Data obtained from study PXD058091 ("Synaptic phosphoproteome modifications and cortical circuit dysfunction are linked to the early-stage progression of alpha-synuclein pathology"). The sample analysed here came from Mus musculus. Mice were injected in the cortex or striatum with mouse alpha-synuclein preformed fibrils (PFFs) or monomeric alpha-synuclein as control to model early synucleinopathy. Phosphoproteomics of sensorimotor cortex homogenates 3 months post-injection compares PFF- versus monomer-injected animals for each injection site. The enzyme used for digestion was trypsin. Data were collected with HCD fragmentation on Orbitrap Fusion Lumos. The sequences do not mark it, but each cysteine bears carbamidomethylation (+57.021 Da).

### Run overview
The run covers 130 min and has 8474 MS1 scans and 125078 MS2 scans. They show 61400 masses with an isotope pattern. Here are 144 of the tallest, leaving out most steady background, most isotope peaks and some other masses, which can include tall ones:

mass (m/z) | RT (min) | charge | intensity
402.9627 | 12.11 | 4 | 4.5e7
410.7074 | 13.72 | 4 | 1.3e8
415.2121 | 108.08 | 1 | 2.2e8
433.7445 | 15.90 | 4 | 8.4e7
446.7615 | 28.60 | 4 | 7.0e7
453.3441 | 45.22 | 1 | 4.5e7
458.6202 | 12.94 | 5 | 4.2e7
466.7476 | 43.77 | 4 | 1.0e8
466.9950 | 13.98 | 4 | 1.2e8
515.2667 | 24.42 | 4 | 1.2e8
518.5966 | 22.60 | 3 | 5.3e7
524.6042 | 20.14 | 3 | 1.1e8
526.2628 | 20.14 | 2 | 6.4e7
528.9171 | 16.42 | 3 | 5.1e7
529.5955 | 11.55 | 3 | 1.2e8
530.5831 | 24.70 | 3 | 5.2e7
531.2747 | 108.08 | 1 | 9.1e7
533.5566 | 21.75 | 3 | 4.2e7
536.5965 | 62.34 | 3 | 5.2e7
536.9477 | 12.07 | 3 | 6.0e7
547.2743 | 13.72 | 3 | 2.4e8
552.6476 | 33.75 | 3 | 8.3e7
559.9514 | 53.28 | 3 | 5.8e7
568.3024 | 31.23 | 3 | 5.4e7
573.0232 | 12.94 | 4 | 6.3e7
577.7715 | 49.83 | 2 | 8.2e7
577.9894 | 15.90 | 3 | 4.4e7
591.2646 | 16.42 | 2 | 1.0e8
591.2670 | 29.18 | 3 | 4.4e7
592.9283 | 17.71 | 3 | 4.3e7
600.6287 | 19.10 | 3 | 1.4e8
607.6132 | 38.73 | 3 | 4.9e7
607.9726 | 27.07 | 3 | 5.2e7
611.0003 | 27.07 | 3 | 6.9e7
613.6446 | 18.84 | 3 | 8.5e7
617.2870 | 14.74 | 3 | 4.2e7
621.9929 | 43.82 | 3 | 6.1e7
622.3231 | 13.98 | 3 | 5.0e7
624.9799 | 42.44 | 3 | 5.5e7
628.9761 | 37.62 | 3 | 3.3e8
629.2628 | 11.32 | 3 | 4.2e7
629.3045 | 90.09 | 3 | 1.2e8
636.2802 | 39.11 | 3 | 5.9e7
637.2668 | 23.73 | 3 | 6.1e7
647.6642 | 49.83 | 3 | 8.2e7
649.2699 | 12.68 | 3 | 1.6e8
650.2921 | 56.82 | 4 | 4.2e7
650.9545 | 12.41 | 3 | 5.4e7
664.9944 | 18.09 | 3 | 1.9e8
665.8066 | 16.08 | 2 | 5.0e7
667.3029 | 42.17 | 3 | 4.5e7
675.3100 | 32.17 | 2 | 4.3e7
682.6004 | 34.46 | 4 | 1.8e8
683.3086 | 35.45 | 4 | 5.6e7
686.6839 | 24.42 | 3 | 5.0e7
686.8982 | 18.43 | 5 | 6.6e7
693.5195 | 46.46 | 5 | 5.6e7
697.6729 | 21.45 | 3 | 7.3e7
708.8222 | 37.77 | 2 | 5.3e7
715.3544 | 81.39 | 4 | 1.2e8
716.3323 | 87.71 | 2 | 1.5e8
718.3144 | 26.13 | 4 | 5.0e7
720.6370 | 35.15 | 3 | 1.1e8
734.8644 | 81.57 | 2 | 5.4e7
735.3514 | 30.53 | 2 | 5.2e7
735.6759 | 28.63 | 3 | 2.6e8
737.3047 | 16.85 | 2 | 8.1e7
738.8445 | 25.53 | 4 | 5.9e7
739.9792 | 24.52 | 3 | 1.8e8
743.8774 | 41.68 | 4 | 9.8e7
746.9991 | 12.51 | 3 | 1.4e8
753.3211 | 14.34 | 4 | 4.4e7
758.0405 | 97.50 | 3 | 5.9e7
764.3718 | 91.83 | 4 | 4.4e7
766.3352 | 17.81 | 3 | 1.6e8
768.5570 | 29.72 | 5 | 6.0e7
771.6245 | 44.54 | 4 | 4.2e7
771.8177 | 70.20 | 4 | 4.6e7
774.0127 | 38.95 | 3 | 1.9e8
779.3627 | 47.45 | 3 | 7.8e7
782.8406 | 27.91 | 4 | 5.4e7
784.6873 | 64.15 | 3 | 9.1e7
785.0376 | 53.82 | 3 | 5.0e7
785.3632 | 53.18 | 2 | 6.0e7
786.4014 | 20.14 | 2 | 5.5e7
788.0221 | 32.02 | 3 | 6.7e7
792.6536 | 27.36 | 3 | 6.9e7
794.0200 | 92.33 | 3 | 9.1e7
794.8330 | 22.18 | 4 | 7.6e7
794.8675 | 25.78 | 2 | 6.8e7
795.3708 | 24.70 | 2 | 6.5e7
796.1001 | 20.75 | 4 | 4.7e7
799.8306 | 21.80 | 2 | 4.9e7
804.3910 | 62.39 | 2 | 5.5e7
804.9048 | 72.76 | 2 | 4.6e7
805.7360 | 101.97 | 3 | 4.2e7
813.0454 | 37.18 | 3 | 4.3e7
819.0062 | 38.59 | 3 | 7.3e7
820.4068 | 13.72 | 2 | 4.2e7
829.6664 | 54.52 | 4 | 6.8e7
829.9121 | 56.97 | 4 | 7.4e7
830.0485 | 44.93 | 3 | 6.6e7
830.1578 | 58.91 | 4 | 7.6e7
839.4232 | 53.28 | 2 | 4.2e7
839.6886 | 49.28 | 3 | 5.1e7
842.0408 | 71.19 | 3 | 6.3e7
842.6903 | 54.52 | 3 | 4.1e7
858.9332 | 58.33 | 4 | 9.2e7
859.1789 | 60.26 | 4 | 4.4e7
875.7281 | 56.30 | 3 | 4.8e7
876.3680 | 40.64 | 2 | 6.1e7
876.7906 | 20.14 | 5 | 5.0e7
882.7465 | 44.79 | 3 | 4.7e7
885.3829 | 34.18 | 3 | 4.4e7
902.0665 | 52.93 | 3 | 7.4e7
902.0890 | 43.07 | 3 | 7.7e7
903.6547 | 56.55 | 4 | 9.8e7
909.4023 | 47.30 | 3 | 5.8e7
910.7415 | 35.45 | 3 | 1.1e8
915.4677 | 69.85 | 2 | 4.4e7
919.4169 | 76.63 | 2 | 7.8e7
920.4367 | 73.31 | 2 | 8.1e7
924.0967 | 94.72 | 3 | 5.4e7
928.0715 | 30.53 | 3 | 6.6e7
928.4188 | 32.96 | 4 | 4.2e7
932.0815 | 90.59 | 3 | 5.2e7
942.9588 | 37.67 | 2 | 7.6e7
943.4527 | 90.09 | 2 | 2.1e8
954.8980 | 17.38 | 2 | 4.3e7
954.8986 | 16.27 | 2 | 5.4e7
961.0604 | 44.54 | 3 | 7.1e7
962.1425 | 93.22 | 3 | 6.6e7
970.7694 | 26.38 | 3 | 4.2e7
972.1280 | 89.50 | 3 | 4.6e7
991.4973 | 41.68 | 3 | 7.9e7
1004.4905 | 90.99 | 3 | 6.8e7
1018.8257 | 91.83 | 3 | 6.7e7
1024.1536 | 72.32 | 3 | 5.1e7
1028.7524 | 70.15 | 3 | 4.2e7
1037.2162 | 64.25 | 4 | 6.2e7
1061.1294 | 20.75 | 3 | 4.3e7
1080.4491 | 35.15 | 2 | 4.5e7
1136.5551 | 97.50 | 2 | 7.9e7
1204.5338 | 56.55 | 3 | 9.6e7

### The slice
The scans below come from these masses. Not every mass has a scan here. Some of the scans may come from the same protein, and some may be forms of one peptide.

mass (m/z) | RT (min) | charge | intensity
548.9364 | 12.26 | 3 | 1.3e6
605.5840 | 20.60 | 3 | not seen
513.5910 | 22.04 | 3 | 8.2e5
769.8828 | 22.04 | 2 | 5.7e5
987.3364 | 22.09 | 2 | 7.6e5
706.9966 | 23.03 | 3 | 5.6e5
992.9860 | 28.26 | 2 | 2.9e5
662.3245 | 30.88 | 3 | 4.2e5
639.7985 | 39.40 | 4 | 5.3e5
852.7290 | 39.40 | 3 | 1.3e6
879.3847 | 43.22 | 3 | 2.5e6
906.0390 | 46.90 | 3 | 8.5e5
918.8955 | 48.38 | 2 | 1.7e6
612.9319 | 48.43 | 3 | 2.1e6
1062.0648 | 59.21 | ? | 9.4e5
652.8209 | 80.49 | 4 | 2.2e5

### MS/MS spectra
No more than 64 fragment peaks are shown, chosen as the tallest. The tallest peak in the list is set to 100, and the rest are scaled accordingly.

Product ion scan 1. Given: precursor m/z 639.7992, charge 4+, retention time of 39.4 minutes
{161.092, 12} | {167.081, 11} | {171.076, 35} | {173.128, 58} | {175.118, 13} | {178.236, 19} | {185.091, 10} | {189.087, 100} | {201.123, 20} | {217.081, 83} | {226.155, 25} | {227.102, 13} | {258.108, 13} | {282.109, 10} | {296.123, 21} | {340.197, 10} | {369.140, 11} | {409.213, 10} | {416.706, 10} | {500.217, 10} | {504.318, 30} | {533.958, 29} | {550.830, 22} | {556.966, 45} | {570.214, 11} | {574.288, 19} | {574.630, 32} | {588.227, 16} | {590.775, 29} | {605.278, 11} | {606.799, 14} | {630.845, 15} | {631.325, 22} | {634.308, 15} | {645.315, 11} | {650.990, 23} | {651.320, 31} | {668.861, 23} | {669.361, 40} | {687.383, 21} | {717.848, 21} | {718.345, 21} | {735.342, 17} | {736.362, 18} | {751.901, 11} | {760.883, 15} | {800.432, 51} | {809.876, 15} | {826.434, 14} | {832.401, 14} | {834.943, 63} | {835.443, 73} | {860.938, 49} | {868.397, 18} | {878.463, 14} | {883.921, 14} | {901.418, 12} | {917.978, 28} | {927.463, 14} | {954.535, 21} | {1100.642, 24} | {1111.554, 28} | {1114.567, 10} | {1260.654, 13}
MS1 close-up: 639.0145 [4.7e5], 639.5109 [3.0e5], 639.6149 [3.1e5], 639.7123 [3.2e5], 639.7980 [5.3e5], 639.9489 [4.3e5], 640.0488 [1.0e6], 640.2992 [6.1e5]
Marked peaks: [(504.318, "y4"), (1100.642, "y9"), (550.830, "y9²⁺"), (1260.654, "y10"), (630.845, "y10²⁺"), (687.383, "y11²⁺"), (751.901, "y12²⁺"), (800.432, "y13²⁺"), (533.958, "y13³⁺"), (883.921, "y14²⁺"), (927.463, "y15²⁺"), (650.990, "y16³⁺"), (217.081, "b2"), (834.943, "y14-H3PO4²⁺"), (878.463, "y15-H3PO4²⁺"), (588.227, "b6-H2O"), (189.087, "a2"), (340.197, "int(PNK)"), (500.217, "int(PEIC)"), (651.320, "y16³⁺ iso1"), (835.443, "y14-H3PO4²⁺ iso1")]
Top hit: SETSSNPSS[+79.9663]PEICPNKEKPFIK (prob. 85%)
Protein: Rap1 GTPase-activating protein 2 (Rap1gap2, Q5SVL6)

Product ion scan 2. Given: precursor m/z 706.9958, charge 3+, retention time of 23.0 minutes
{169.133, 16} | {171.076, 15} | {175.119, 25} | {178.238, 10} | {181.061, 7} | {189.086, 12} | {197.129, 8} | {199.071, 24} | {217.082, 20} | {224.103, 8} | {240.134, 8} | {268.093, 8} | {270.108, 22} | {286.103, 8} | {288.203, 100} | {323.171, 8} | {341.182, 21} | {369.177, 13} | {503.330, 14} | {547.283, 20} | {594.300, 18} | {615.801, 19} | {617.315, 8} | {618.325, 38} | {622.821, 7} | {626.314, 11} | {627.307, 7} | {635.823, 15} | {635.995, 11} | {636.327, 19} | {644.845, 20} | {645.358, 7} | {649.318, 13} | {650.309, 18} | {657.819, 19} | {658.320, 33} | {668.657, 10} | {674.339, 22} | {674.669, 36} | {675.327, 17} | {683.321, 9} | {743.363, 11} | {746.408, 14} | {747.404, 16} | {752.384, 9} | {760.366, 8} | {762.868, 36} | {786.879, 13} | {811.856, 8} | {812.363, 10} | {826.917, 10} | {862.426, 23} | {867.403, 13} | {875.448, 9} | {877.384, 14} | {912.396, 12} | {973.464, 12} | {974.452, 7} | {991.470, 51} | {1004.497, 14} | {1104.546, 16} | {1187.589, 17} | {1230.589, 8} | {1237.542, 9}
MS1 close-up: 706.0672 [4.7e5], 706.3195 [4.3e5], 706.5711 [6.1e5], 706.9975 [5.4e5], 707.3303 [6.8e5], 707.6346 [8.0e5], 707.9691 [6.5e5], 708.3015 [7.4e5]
Marked peaks: [(175.119, "y1"), (288.203, "y2"), (547.283, "y5"), (618.325, "y6"), (746.408, "y7"), (875.448, "y8"), (1004.497, "y9"), (1230.589, "y11"), (615.801, "y11²⁺"), (811.856, "y14²⁺"), (270.108, "b3"), (369.177, "b4"), (650.309, "y12-H3PO4²⁺"), (762.868, "y14-H3PO4²⁺"), (826.917, "y15-H3PO4²⁺"), (240.134, "b5-H2O²⁺"), (867.403, "b17-H3PO4²⁺"), (341.182, "a4"), (674.339, "p-H3PO4³⁺"), (674.669, "p-H3PO4³⁺ iso1"), (812.363, "y14²⁺ iso1")]
Top hit: DGPVKPQS[+79.9663]PEEEKAGSDLR (prob. 99%)
Protein: Zinc transporter SLC39A7 (Slc39a7, Q31125)

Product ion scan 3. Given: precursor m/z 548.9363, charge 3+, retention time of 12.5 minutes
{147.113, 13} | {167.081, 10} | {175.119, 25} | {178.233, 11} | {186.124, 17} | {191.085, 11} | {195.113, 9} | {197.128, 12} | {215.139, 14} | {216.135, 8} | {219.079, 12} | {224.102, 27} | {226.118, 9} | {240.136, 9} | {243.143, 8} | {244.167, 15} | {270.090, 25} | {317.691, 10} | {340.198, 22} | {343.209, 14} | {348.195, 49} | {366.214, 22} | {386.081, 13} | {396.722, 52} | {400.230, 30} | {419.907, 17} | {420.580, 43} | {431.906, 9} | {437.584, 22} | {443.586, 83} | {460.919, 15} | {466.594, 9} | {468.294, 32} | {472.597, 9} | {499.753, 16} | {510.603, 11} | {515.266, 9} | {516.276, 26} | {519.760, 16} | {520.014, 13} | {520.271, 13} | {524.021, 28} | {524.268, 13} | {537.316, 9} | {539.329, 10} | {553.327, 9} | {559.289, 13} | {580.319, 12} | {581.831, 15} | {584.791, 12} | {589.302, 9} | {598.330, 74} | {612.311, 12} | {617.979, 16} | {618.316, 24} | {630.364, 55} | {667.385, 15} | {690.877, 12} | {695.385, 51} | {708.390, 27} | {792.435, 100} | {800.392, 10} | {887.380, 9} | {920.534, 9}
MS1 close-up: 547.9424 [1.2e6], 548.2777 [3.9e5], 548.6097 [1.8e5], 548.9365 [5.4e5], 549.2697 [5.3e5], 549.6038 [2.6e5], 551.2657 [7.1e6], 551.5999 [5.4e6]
Marked peaks: [(175.119, "y1"), (400.230, "y3"), (598.330, "y5"), (695.385, "y6"), (348.195, "y6²⁺"), (792.435, "y7"), (396.722, "y7²⁺"), (920.534, "y8"), (553.327, "y10²⁺"), (630.364, "y12²⁺"), (420.580, "y12³⁺"), (219.079, "b2"), (386.081, "b3"), (580.319, "y5-H2O"), (708.390, "y14-H3PO4²⁺"), (191.085, "a2"), (516.276, "p-H3PO4³⁺"), (186.124, "int(GK)"), (195.113, "int(PP)"), (226.118, "int(PQ)"), (243.143, "int(GGK)"), (340.198, "int(PGGK)"), (468.294, "int(PGGKK)")]
Top hit: MSS[+79.9663]PGGKKPPPTPQR (prob. 95%)
Protein: Ras association (RalGDS/AF-6) and pleckstrin homology domains 1 (Raph1, F2Z3U3)

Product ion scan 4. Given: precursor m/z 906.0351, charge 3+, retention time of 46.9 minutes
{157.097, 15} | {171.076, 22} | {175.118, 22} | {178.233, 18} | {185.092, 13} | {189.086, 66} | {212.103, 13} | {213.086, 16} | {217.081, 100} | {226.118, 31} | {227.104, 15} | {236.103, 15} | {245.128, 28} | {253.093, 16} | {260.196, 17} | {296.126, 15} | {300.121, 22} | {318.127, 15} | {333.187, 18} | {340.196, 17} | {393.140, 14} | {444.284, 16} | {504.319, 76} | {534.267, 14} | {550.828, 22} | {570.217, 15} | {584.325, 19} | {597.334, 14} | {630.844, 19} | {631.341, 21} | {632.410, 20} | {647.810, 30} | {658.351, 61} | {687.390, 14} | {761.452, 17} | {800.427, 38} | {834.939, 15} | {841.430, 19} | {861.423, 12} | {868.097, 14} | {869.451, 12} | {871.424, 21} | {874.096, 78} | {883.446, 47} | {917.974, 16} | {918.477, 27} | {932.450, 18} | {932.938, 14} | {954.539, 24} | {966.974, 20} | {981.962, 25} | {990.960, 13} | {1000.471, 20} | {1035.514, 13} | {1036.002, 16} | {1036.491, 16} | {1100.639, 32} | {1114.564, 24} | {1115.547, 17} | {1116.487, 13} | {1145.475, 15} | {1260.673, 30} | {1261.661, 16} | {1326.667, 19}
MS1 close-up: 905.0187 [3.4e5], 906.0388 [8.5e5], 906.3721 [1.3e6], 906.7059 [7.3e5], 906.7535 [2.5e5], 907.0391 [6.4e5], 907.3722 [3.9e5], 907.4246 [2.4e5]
Relative to scan 1, the neutral mass is about 159.92 Da heavier. The peaks in common include scan 1's b2, y4, y9, y9²⁺, y10, y10²⁺, y11²⁺ and y13²⁺.
Marked peaks: [(260.196, "y2"), (504.319, "y4"), (632.410, "y5"), (761.452, "y6"), (1100.639, "y9"), (550.828, "y9²⁺"), (1260.673, "y10"), (630.844, "y10²⁺"), (687.390, "y11²⁺"), (800.427, "y13²⁺"), (1116.487, "y18²⁺"), (217.081, "b2"), (318.127, "b3"), (834.939, "y14-H3PO4²⁺"), (966.974, "y16-H3PO4²⁺"), (300.121, "b3-H2O"), (189.086, "a2"), (340.196, "int(PNK)"), (597.334, "int(PNKEK)"), (631.341, "y10²⁺ iso1")]
Top hit: SETS[+79.9663]SNPS[+79.9663]S[+79.9663]PEICPNKEKPFIK (prob. 55%) or SETSS[+79.9663]NPS[+79.9663]S[+79.9663]PEICPNKEKPFIK (prob. 25%) or SET[+79.9663]SSNPS[+79.9663]S[+79.9663]PEICPNKEKPFIK (prob. 10%) or SETS[+79.9663]S[+79.9663]NPSS[+79.9663]PEICPNKEKPFIK (prob. 5%)
Protein: Rap1 GTPase-activating protein 2 (Rap1gap2, Q5SVL6)

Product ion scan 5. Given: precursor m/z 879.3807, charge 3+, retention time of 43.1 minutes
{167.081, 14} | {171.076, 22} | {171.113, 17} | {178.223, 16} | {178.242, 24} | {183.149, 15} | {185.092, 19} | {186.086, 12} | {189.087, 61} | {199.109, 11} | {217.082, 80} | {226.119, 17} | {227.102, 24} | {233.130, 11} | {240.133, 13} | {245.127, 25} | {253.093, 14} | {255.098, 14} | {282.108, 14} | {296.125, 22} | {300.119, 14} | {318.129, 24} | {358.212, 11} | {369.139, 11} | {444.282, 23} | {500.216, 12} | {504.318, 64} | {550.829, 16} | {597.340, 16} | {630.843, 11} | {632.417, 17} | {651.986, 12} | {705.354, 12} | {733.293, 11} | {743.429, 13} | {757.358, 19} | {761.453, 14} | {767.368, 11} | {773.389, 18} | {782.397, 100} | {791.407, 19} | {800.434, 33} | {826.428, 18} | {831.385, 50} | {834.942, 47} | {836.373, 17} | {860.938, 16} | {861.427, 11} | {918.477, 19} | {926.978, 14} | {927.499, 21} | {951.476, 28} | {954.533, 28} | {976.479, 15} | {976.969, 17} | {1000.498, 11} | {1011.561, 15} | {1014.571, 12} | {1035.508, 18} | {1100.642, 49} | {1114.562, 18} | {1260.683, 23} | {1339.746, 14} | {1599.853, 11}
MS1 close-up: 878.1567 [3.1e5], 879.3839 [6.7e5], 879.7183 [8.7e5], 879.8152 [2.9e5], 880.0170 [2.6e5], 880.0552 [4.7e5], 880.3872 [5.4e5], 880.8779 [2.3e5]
Marked peaks: [(504.318, "y4"), (632.417, "y5"), (761.453, "y6"), (1100.642, "y9"), (550.829, "y9²⁺"), (1260.683, "y10"), (630.843, "y10²⁺"), (1599.853, "y13"), (800.434, "y13²⁺"), (217.082, "b2"), (318.129, "b3"), (834.942, "y14-H3PO4²⁺"), (926.978, "y16-H3PO4²⁺"), (300.119, "b3-H2O"), (189.087, "a2"), (358.212, "int(PFI)"), (500.216, "int(PEIC)")]
Top hit: SETSS[+79.9663]NPSS[+79.9663]PEICPNKEKPFIK (prob. 45%) or SETS[+79.9663]SNPSS[+79.9663]PEICPNKEKPFIK (prob. 30%) or SETSSNPS[+79.9663]S[+79.9663]PEICPNKEKPFIK (prob. 10%)
Protein: Rap1 GTPase-activating protein 2 (Rap1gap2, Q5SVL6)

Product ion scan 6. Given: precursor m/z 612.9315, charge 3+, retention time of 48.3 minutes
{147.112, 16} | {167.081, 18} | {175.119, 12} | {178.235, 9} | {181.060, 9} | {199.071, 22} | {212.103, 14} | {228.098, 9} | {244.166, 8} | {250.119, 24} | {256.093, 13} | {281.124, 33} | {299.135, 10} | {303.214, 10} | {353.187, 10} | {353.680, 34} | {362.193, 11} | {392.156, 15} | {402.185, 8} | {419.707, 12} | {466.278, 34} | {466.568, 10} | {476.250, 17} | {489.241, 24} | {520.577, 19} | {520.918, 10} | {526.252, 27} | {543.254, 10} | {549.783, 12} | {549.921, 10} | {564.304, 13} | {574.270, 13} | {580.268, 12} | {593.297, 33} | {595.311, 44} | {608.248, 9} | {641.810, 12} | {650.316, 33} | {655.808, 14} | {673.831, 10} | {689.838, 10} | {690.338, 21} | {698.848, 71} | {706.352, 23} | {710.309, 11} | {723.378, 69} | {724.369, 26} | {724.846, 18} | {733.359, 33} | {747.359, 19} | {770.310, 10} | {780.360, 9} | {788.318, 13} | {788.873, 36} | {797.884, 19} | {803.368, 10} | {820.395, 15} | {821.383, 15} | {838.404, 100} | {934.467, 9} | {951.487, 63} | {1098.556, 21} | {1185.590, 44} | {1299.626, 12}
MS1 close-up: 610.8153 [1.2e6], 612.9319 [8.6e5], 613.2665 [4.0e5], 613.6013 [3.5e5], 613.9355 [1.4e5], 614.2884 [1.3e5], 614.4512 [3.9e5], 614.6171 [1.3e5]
Marked peaks: [(147.112, "y1"), (303.214, "y2"), (466.278, "y3"), (723.378, "y5"), (362.193, "y5²⁺"), (838.404, "y6"), (419.707, "y6²⁺"), (951.487, "y7"), (476.250, "y7²⁺"), (1098.556, "y8"), (549.783, "y8²⁺"), (1185.590, "y9"), (593.297, "y9²⁺"), (1299.626, "y10"), (650.316, "y10²⁺"), (698.848, "y11²⁺"), (706.352, "y5-NH3"), (353.187, "y5-H2O²⁺"), (353.680, "y5-NH3²⁺"), (820.395, "y6-H2O"), (821.383, "y6-NH3"), (934.467, "y7-NH3"), (641.810, "y10-NH3²⁺"), (689.838, "y11-H2O²⁺"), (690.338, "y11-NH3²⁺"), (733.359, "y12-H3PO4²⁺"), (797.884, "y13-H3PO4²⁺"), (256.093, "b3-H2O"), (788.318, "b8-H3PO4"), (580.268, "p-H3PO4³⁺"), (212.103, "int(PN)"), (281.124, "int(PNS-H2O)"), (299.135, "int(PNS)")]
Top hit: GSES[+79.9663]PNSFLDQEYRK (prob. 98%)
Protein: Connector enhancer of kinase suppressor of ras 2 (Cnksr2, Q80YA9)

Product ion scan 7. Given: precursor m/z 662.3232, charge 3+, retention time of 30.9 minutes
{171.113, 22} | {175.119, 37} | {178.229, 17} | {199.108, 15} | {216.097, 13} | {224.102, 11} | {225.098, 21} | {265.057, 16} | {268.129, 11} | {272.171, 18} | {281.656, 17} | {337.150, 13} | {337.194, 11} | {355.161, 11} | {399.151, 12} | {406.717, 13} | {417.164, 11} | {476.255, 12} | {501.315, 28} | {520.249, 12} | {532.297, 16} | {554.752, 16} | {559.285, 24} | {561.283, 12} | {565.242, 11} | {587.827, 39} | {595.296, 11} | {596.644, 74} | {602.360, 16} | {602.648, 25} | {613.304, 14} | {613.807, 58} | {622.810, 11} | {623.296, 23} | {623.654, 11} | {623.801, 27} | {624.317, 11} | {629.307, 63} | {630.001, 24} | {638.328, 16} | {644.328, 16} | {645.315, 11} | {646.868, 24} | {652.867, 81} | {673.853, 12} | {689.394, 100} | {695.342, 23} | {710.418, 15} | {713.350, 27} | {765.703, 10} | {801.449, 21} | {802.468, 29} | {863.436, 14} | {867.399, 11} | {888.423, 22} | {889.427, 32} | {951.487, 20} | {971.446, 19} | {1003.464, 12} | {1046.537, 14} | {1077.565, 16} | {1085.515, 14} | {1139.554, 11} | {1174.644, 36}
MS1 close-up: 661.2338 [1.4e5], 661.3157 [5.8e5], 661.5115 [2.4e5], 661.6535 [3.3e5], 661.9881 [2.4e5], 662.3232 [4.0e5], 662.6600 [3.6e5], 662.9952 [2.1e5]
Marked peaks: [(175.119, "y1"), (501.315, "y4"), (602.360, "y5"), (689.394, "y6"), (802.468, "y7"), (1174.644, "y11"), (587.827, "y11²⁺"), (265.057, "b2"), (268.129, "b3-H3PO4"), (355.161, "b4-H3PO4"), (713.350, "b8-H3PO4"), (1085.515, "b12-H3PO4")]
Top hit: S[+79.9663]PTSSVATPSSTISTPTKR (prob. 85%)
Protein: Connector enhancer of kinase suppressor of ras 2 (Cnksr2, Q80YA9)

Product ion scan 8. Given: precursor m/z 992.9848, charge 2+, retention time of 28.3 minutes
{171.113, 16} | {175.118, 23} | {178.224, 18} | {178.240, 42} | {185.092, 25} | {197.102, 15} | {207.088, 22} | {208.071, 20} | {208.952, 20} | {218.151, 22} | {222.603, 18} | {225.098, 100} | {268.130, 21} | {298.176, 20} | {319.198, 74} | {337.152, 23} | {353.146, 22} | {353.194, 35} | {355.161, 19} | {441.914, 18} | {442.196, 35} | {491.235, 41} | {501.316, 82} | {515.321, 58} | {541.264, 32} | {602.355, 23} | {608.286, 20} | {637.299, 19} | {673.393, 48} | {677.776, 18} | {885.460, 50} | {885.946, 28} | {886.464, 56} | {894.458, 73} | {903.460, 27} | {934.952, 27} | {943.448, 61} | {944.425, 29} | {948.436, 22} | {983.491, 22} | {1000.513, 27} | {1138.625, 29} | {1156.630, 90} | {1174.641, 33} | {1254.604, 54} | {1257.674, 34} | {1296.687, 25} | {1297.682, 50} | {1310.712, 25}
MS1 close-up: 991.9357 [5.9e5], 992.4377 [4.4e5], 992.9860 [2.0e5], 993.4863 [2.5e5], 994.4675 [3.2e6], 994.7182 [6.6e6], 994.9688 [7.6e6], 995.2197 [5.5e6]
Same neutral mass as scan 7, at another charge, but 3 min earlier. A modification may sit on another residue here, which would move the fragments between the two sites. The peaks in common include that scan's y1, y4 and y5.
Marked peaks: [(175.118, "y1"), (501.316, "y4"), (602.355, "y5"), (983.491, "y8"), (1254.604, "y11"), (185.092, "b2"), (1156.630, "y11-H3PO4"), (1257.674, "y12-H3PO4"), (268.130, "b3-H2O"), (355.161, "b4-H2O"), (442.196, "b5-H2O"), (541.264, "b6-H2O")]
Top hit: SPTSSVATPSSTIS[+79.9663]TPTKR (prob. 60%) or SPTSSVATPSSTIST[+79.9663]PTKR (prob. 20%) or SPTSSVATPSST[+79.9663]ISTPTKR (prob. 5%)
Protein: Connector enhancer of kinase suppressor of ras 2 (Cnksr2, Q80YA9)

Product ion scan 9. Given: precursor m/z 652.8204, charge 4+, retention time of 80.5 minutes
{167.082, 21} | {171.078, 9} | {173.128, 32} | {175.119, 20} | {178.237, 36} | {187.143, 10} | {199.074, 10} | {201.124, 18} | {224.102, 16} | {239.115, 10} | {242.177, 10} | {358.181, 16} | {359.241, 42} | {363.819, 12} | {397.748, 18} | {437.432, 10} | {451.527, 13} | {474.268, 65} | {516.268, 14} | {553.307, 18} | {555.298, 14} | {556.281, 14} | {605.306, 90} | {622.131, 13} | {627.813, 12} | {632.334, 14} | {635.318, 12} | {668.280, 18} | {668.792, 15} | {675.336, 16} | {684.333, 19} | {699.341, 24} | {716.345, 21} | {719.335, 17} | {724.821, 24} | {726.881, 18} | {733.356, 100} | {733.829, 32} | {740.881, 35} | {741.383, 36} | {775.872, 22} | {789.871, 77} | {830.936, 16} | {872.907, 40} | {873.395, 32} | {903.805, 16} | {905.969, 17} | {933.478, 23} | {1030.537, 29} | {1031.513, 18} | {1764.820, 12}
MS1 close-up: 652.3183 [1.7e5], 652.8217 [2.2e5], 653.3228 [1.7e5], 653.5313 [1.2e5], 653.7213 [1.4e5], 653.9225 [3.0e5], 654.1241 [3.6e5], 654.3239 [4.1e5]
Marked peaks: [(175.119, "y1"), (359.241, "y3"), (474.268, "y4"), (605.306, "y5"), (933.478, "y8"), (1030.537, "y9"), (451.527, "b12³⁺"), (789.871, "b14²⁺"), (716.345, "y6-NH3"), (358.181, "y6-H2O²⁺"), (699.341, "b7-H3PO4"), (724.821, "b13-NH3²⁺"), (740.881, "b14-H3PO4²⁺"), (872.907, "b16-H2O²⁺"), (873.395, "b16-NH3²⁺"), (173.128, "int(SL-CO)"), (201.124, "int(SL)"), (741.383, "b14-H3PO4²⁺ iso1")]
Top hit: KGDKSNS[+79.9663]PAHYSLLPSLQMDALR (prob. 75%) or KGDKS[+79.9663]NSPAHYSLLPSLQMDALR (prob. 15%) or KGDKSNSPAHYS[+79.9663]LLPSLQMDALR (prob. 5%)
Protein: Connector enhancer of kinase suppressor of ras 2 (Cnksr2, Q80YA9)

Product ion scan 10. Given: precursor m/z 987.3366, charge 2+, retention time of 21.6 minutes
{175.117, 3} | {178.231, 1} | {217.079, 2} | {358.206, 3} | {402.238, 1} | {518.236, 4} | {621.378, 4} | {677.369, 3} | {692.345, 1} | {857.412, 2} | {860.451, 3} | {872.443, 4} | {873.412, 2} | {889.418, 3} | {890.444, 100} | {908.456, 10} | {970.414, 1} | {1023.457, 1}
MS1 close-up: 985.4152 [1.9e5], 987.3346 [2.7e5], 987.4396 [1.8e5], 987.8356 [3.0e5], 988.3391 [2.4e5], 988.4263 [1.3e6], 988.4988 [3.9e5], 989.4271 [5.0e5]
Marked peaks: [(358.206, "y3"), (518.236, "y4"), (857.412, "y7"), (217.079, "b2")]
Top hit: SETS[+79.9663]S[+79.9663]NPSS[+79.9663]PEICPNK (prob. 15%) or SET[+79.9663]SS[+79.9663]NPSS[+79.9663]PEICPNK (prob. 10%) or SET[+79.9663]S[+79.9663]SNPSS[+79.9663]PEICPNK (prob. 10%) or SETSS[+79.9663]NPS[+79.9663]S[+79.9663]PEICPNK (prob. 5%)
Protein: Rap1 GTPase-activating protein 2 (Rap1gap2, Q5SVL6), if the peptide is right

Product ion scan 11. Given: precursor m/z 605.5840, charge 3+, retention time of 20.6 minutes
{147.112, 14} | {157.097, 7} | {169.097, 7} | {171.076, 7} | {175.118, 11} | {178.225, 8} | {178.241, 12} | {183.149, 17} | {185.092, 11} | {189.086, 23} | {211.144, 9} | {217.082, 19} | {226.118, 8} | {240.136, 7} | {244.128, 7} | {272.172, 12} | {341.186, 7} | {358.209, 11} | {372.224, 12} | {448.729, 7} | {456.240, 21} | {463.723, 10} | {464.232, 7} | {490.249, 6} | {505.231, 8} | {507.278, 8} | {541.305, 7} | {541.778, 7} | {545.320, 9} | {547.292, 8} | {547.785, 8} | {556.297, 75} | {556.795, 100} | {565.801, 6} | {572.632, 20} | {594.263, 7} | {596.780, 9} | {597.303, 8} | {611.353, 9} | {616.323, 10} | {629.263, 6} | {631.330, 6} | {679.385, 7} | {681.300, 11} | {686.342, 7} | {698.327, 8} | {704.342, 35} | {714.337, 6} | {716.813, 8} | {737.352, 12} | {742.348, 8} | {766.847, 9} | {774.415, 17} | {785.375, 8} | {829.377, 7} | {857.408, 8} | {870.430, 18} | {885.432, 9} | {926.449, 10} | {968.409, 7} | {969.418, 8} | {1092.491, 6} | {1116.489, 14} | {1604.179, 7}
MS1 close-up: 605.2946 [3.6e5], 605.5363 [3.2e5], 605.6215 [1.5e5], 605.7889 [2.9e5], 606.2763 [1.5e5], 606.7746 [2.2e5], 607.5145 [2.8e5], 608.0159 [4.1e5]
Marked peaks: [(147.112, "y1"), (358.209, "y3"), (631.330, "y5"), (857.408, "y7"), (217.082, "b2"), (244.128, "y2-NH3"), (341.186, "y3-NH3"), (742.348, "y6-H2O"), (926.449, "y8-H3PO4"), (463.723, "y8-H3PO4²⁺"), (189.086, "a2")]
Top hit: SETSSNPSS[+79.9663]PEICPNK selected as M+1 (prob. 60%)
Protein: Rap1 GTPase-activating protein 2 (Rap1gap2, Q5SVL6), if the peptide is right

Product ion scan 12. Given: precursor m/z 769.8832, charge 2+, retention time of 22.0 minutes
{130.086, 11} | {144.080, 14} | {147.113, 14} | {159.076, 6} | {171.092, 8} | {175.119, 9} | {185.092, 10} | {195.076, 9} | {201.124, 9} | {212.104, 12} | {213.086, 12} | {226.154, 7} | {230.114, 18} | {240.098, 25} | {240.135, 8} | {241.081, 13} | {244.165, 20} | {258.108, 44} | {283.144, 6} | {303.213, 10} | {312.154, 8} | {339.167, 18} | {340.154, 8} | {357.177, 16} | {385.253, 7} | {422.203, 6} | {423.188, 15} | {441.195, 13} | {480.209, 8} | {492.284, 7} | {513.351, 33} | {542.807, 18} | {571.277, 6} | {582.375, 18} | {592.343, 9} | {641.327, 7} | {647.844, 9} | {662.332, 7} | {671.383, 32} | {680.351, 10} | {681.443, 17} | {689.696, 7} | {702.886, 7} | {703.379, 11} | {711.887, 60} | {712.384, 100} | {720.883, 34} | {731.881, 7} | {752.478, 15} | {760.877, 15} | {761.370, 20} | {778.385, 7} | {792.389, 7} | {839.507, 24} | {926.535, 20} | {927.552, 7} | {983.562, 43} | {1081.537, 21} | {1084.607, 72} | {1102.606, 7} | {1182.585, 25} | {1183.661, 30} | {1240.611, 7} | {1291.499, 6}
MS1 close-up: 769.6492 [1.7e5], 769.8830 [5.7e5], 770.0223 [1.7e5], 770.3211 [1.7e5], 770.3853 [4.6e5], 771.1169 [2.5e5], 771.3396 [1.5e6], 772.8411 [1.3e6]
Marked peaks: [(147.113, "y1"), (303.213, "y2"), (513.351, "y4"), (680.351, "y5"), (1081.537, "y10"), (1182.585, "y11"), (641.327, "y12²⁺"), (258.108, "b2"), (357.177, "b3"), (130.086, "y1-NH3"), (582.375, "y5-H3PO4"), (662.332, "y5-H2O"), (681.443, "y6-H3PO4"), (752.478, "y7-H3PO4"), (839.507, "y8-H3PO4"), (926.535, "y9-H3PO4"), (983.562, "y10-H3PO4"), (492.284, "y10-H3PO4²⁺"), (1084.607, "y11-H3PO4"), (542.807, "y11-H3PO4²⁺"), (592.343, "y12-H3PO4²⁺"), (240.098, "b2-H2O"), (241.081, "b2-NH3"), (339.167, "b3-H2O"), (340.154, "b3-NH3"), (441.195, "b4-NH3"), (647.844, "b13-H3PO4²⁺"), (230.114, "a2"), (760.877, "p-H2O²⁺"), (761.370, "p-NH3²⁺"), (159.076, "int(TG)"), (201.124, "int(VT)")]
Top hit: QEVTGSSAVS[+79.9663]PIRK (prob. 99%)
Protein: Connector enhancer of kinase suppressor of ras 2 (Cnksr2, Q80YA9)

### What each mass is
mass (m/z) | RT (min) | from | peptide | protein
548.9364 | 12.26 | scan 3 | MSS[+79.9663]PGGKKPPPTPQR | Raph1
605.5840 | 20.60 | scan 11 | SETSSNPSS[+79.9663]PEICPNK selected as M+1 (uncertain) | Rap1gap2, if the peptide is right
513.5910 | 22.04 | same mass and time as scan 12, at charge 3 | QEVTGSSAVS[+79.9663]PIRK | Cnksr2
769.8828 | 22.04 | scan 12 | QEVTGSSAVS[+79.9663]PIRK | Cnksr2
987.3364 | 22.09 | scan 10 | SETS[+79.9663]S[+79.9663]NPSS[+79.9663]PEICPNK (only a guess) | Rap1gap2, if the peptide is right
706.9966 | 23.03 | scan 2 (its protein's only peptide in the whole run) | DGPVKPQS[+79.9663]PEEEKAGSDLR | Slc39a7 (rests on one peptide)
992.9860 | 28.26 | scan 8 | SPTSSVATPSSTIS[+79.9663]TPTKR (site uncertain) | Cnksr2
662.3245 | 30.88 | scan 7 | S[+79.9663]PTSSVATPSSTISTPTKR | Cnksr2
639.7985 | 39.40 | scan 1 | SETSSNPSS[+79.9663]PEICPNKEKPFIK | Rap1gap2
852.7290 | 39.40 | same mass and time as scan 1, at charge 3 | SETSSNPSS[+79.9663]PEICPNKEKPFIK | Rap1gap2
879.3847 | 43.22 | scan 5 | SETSS[+79.9663]NPSS[+79.9663]PEICPNKEKPFIK (site uncertain) | Rap1gap2
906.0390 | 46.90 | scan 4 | SETS[+79.9663]SNPS[+79.9663]S[+79.9663]PEICPNKEKPFIK (site uncertain) | Rap1gap2
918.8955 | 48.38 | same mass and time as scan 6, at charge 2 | GSES[+79.9663]PNSFLDQEYRK | Cnksr2
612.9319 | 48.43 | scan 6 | GSES[+79.9663]PNSFLDQEYRK | Cnksr2
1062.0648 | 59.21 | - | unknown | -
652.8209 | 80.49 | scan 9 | KGDKSNS[+79.9663]PAHYSLLPSLQMDALR (site uncertain) | Cnksr2

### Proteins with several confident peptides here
- Scans 6, 7, 8, 9 and 12: 4 peptides of Connector enhancer of kinase suppressor of ras 2 (Cnksr2, Q80YA9). These scans cover residues 325-343, 387-401, 499-521 and 747-760 of its 1032 residues.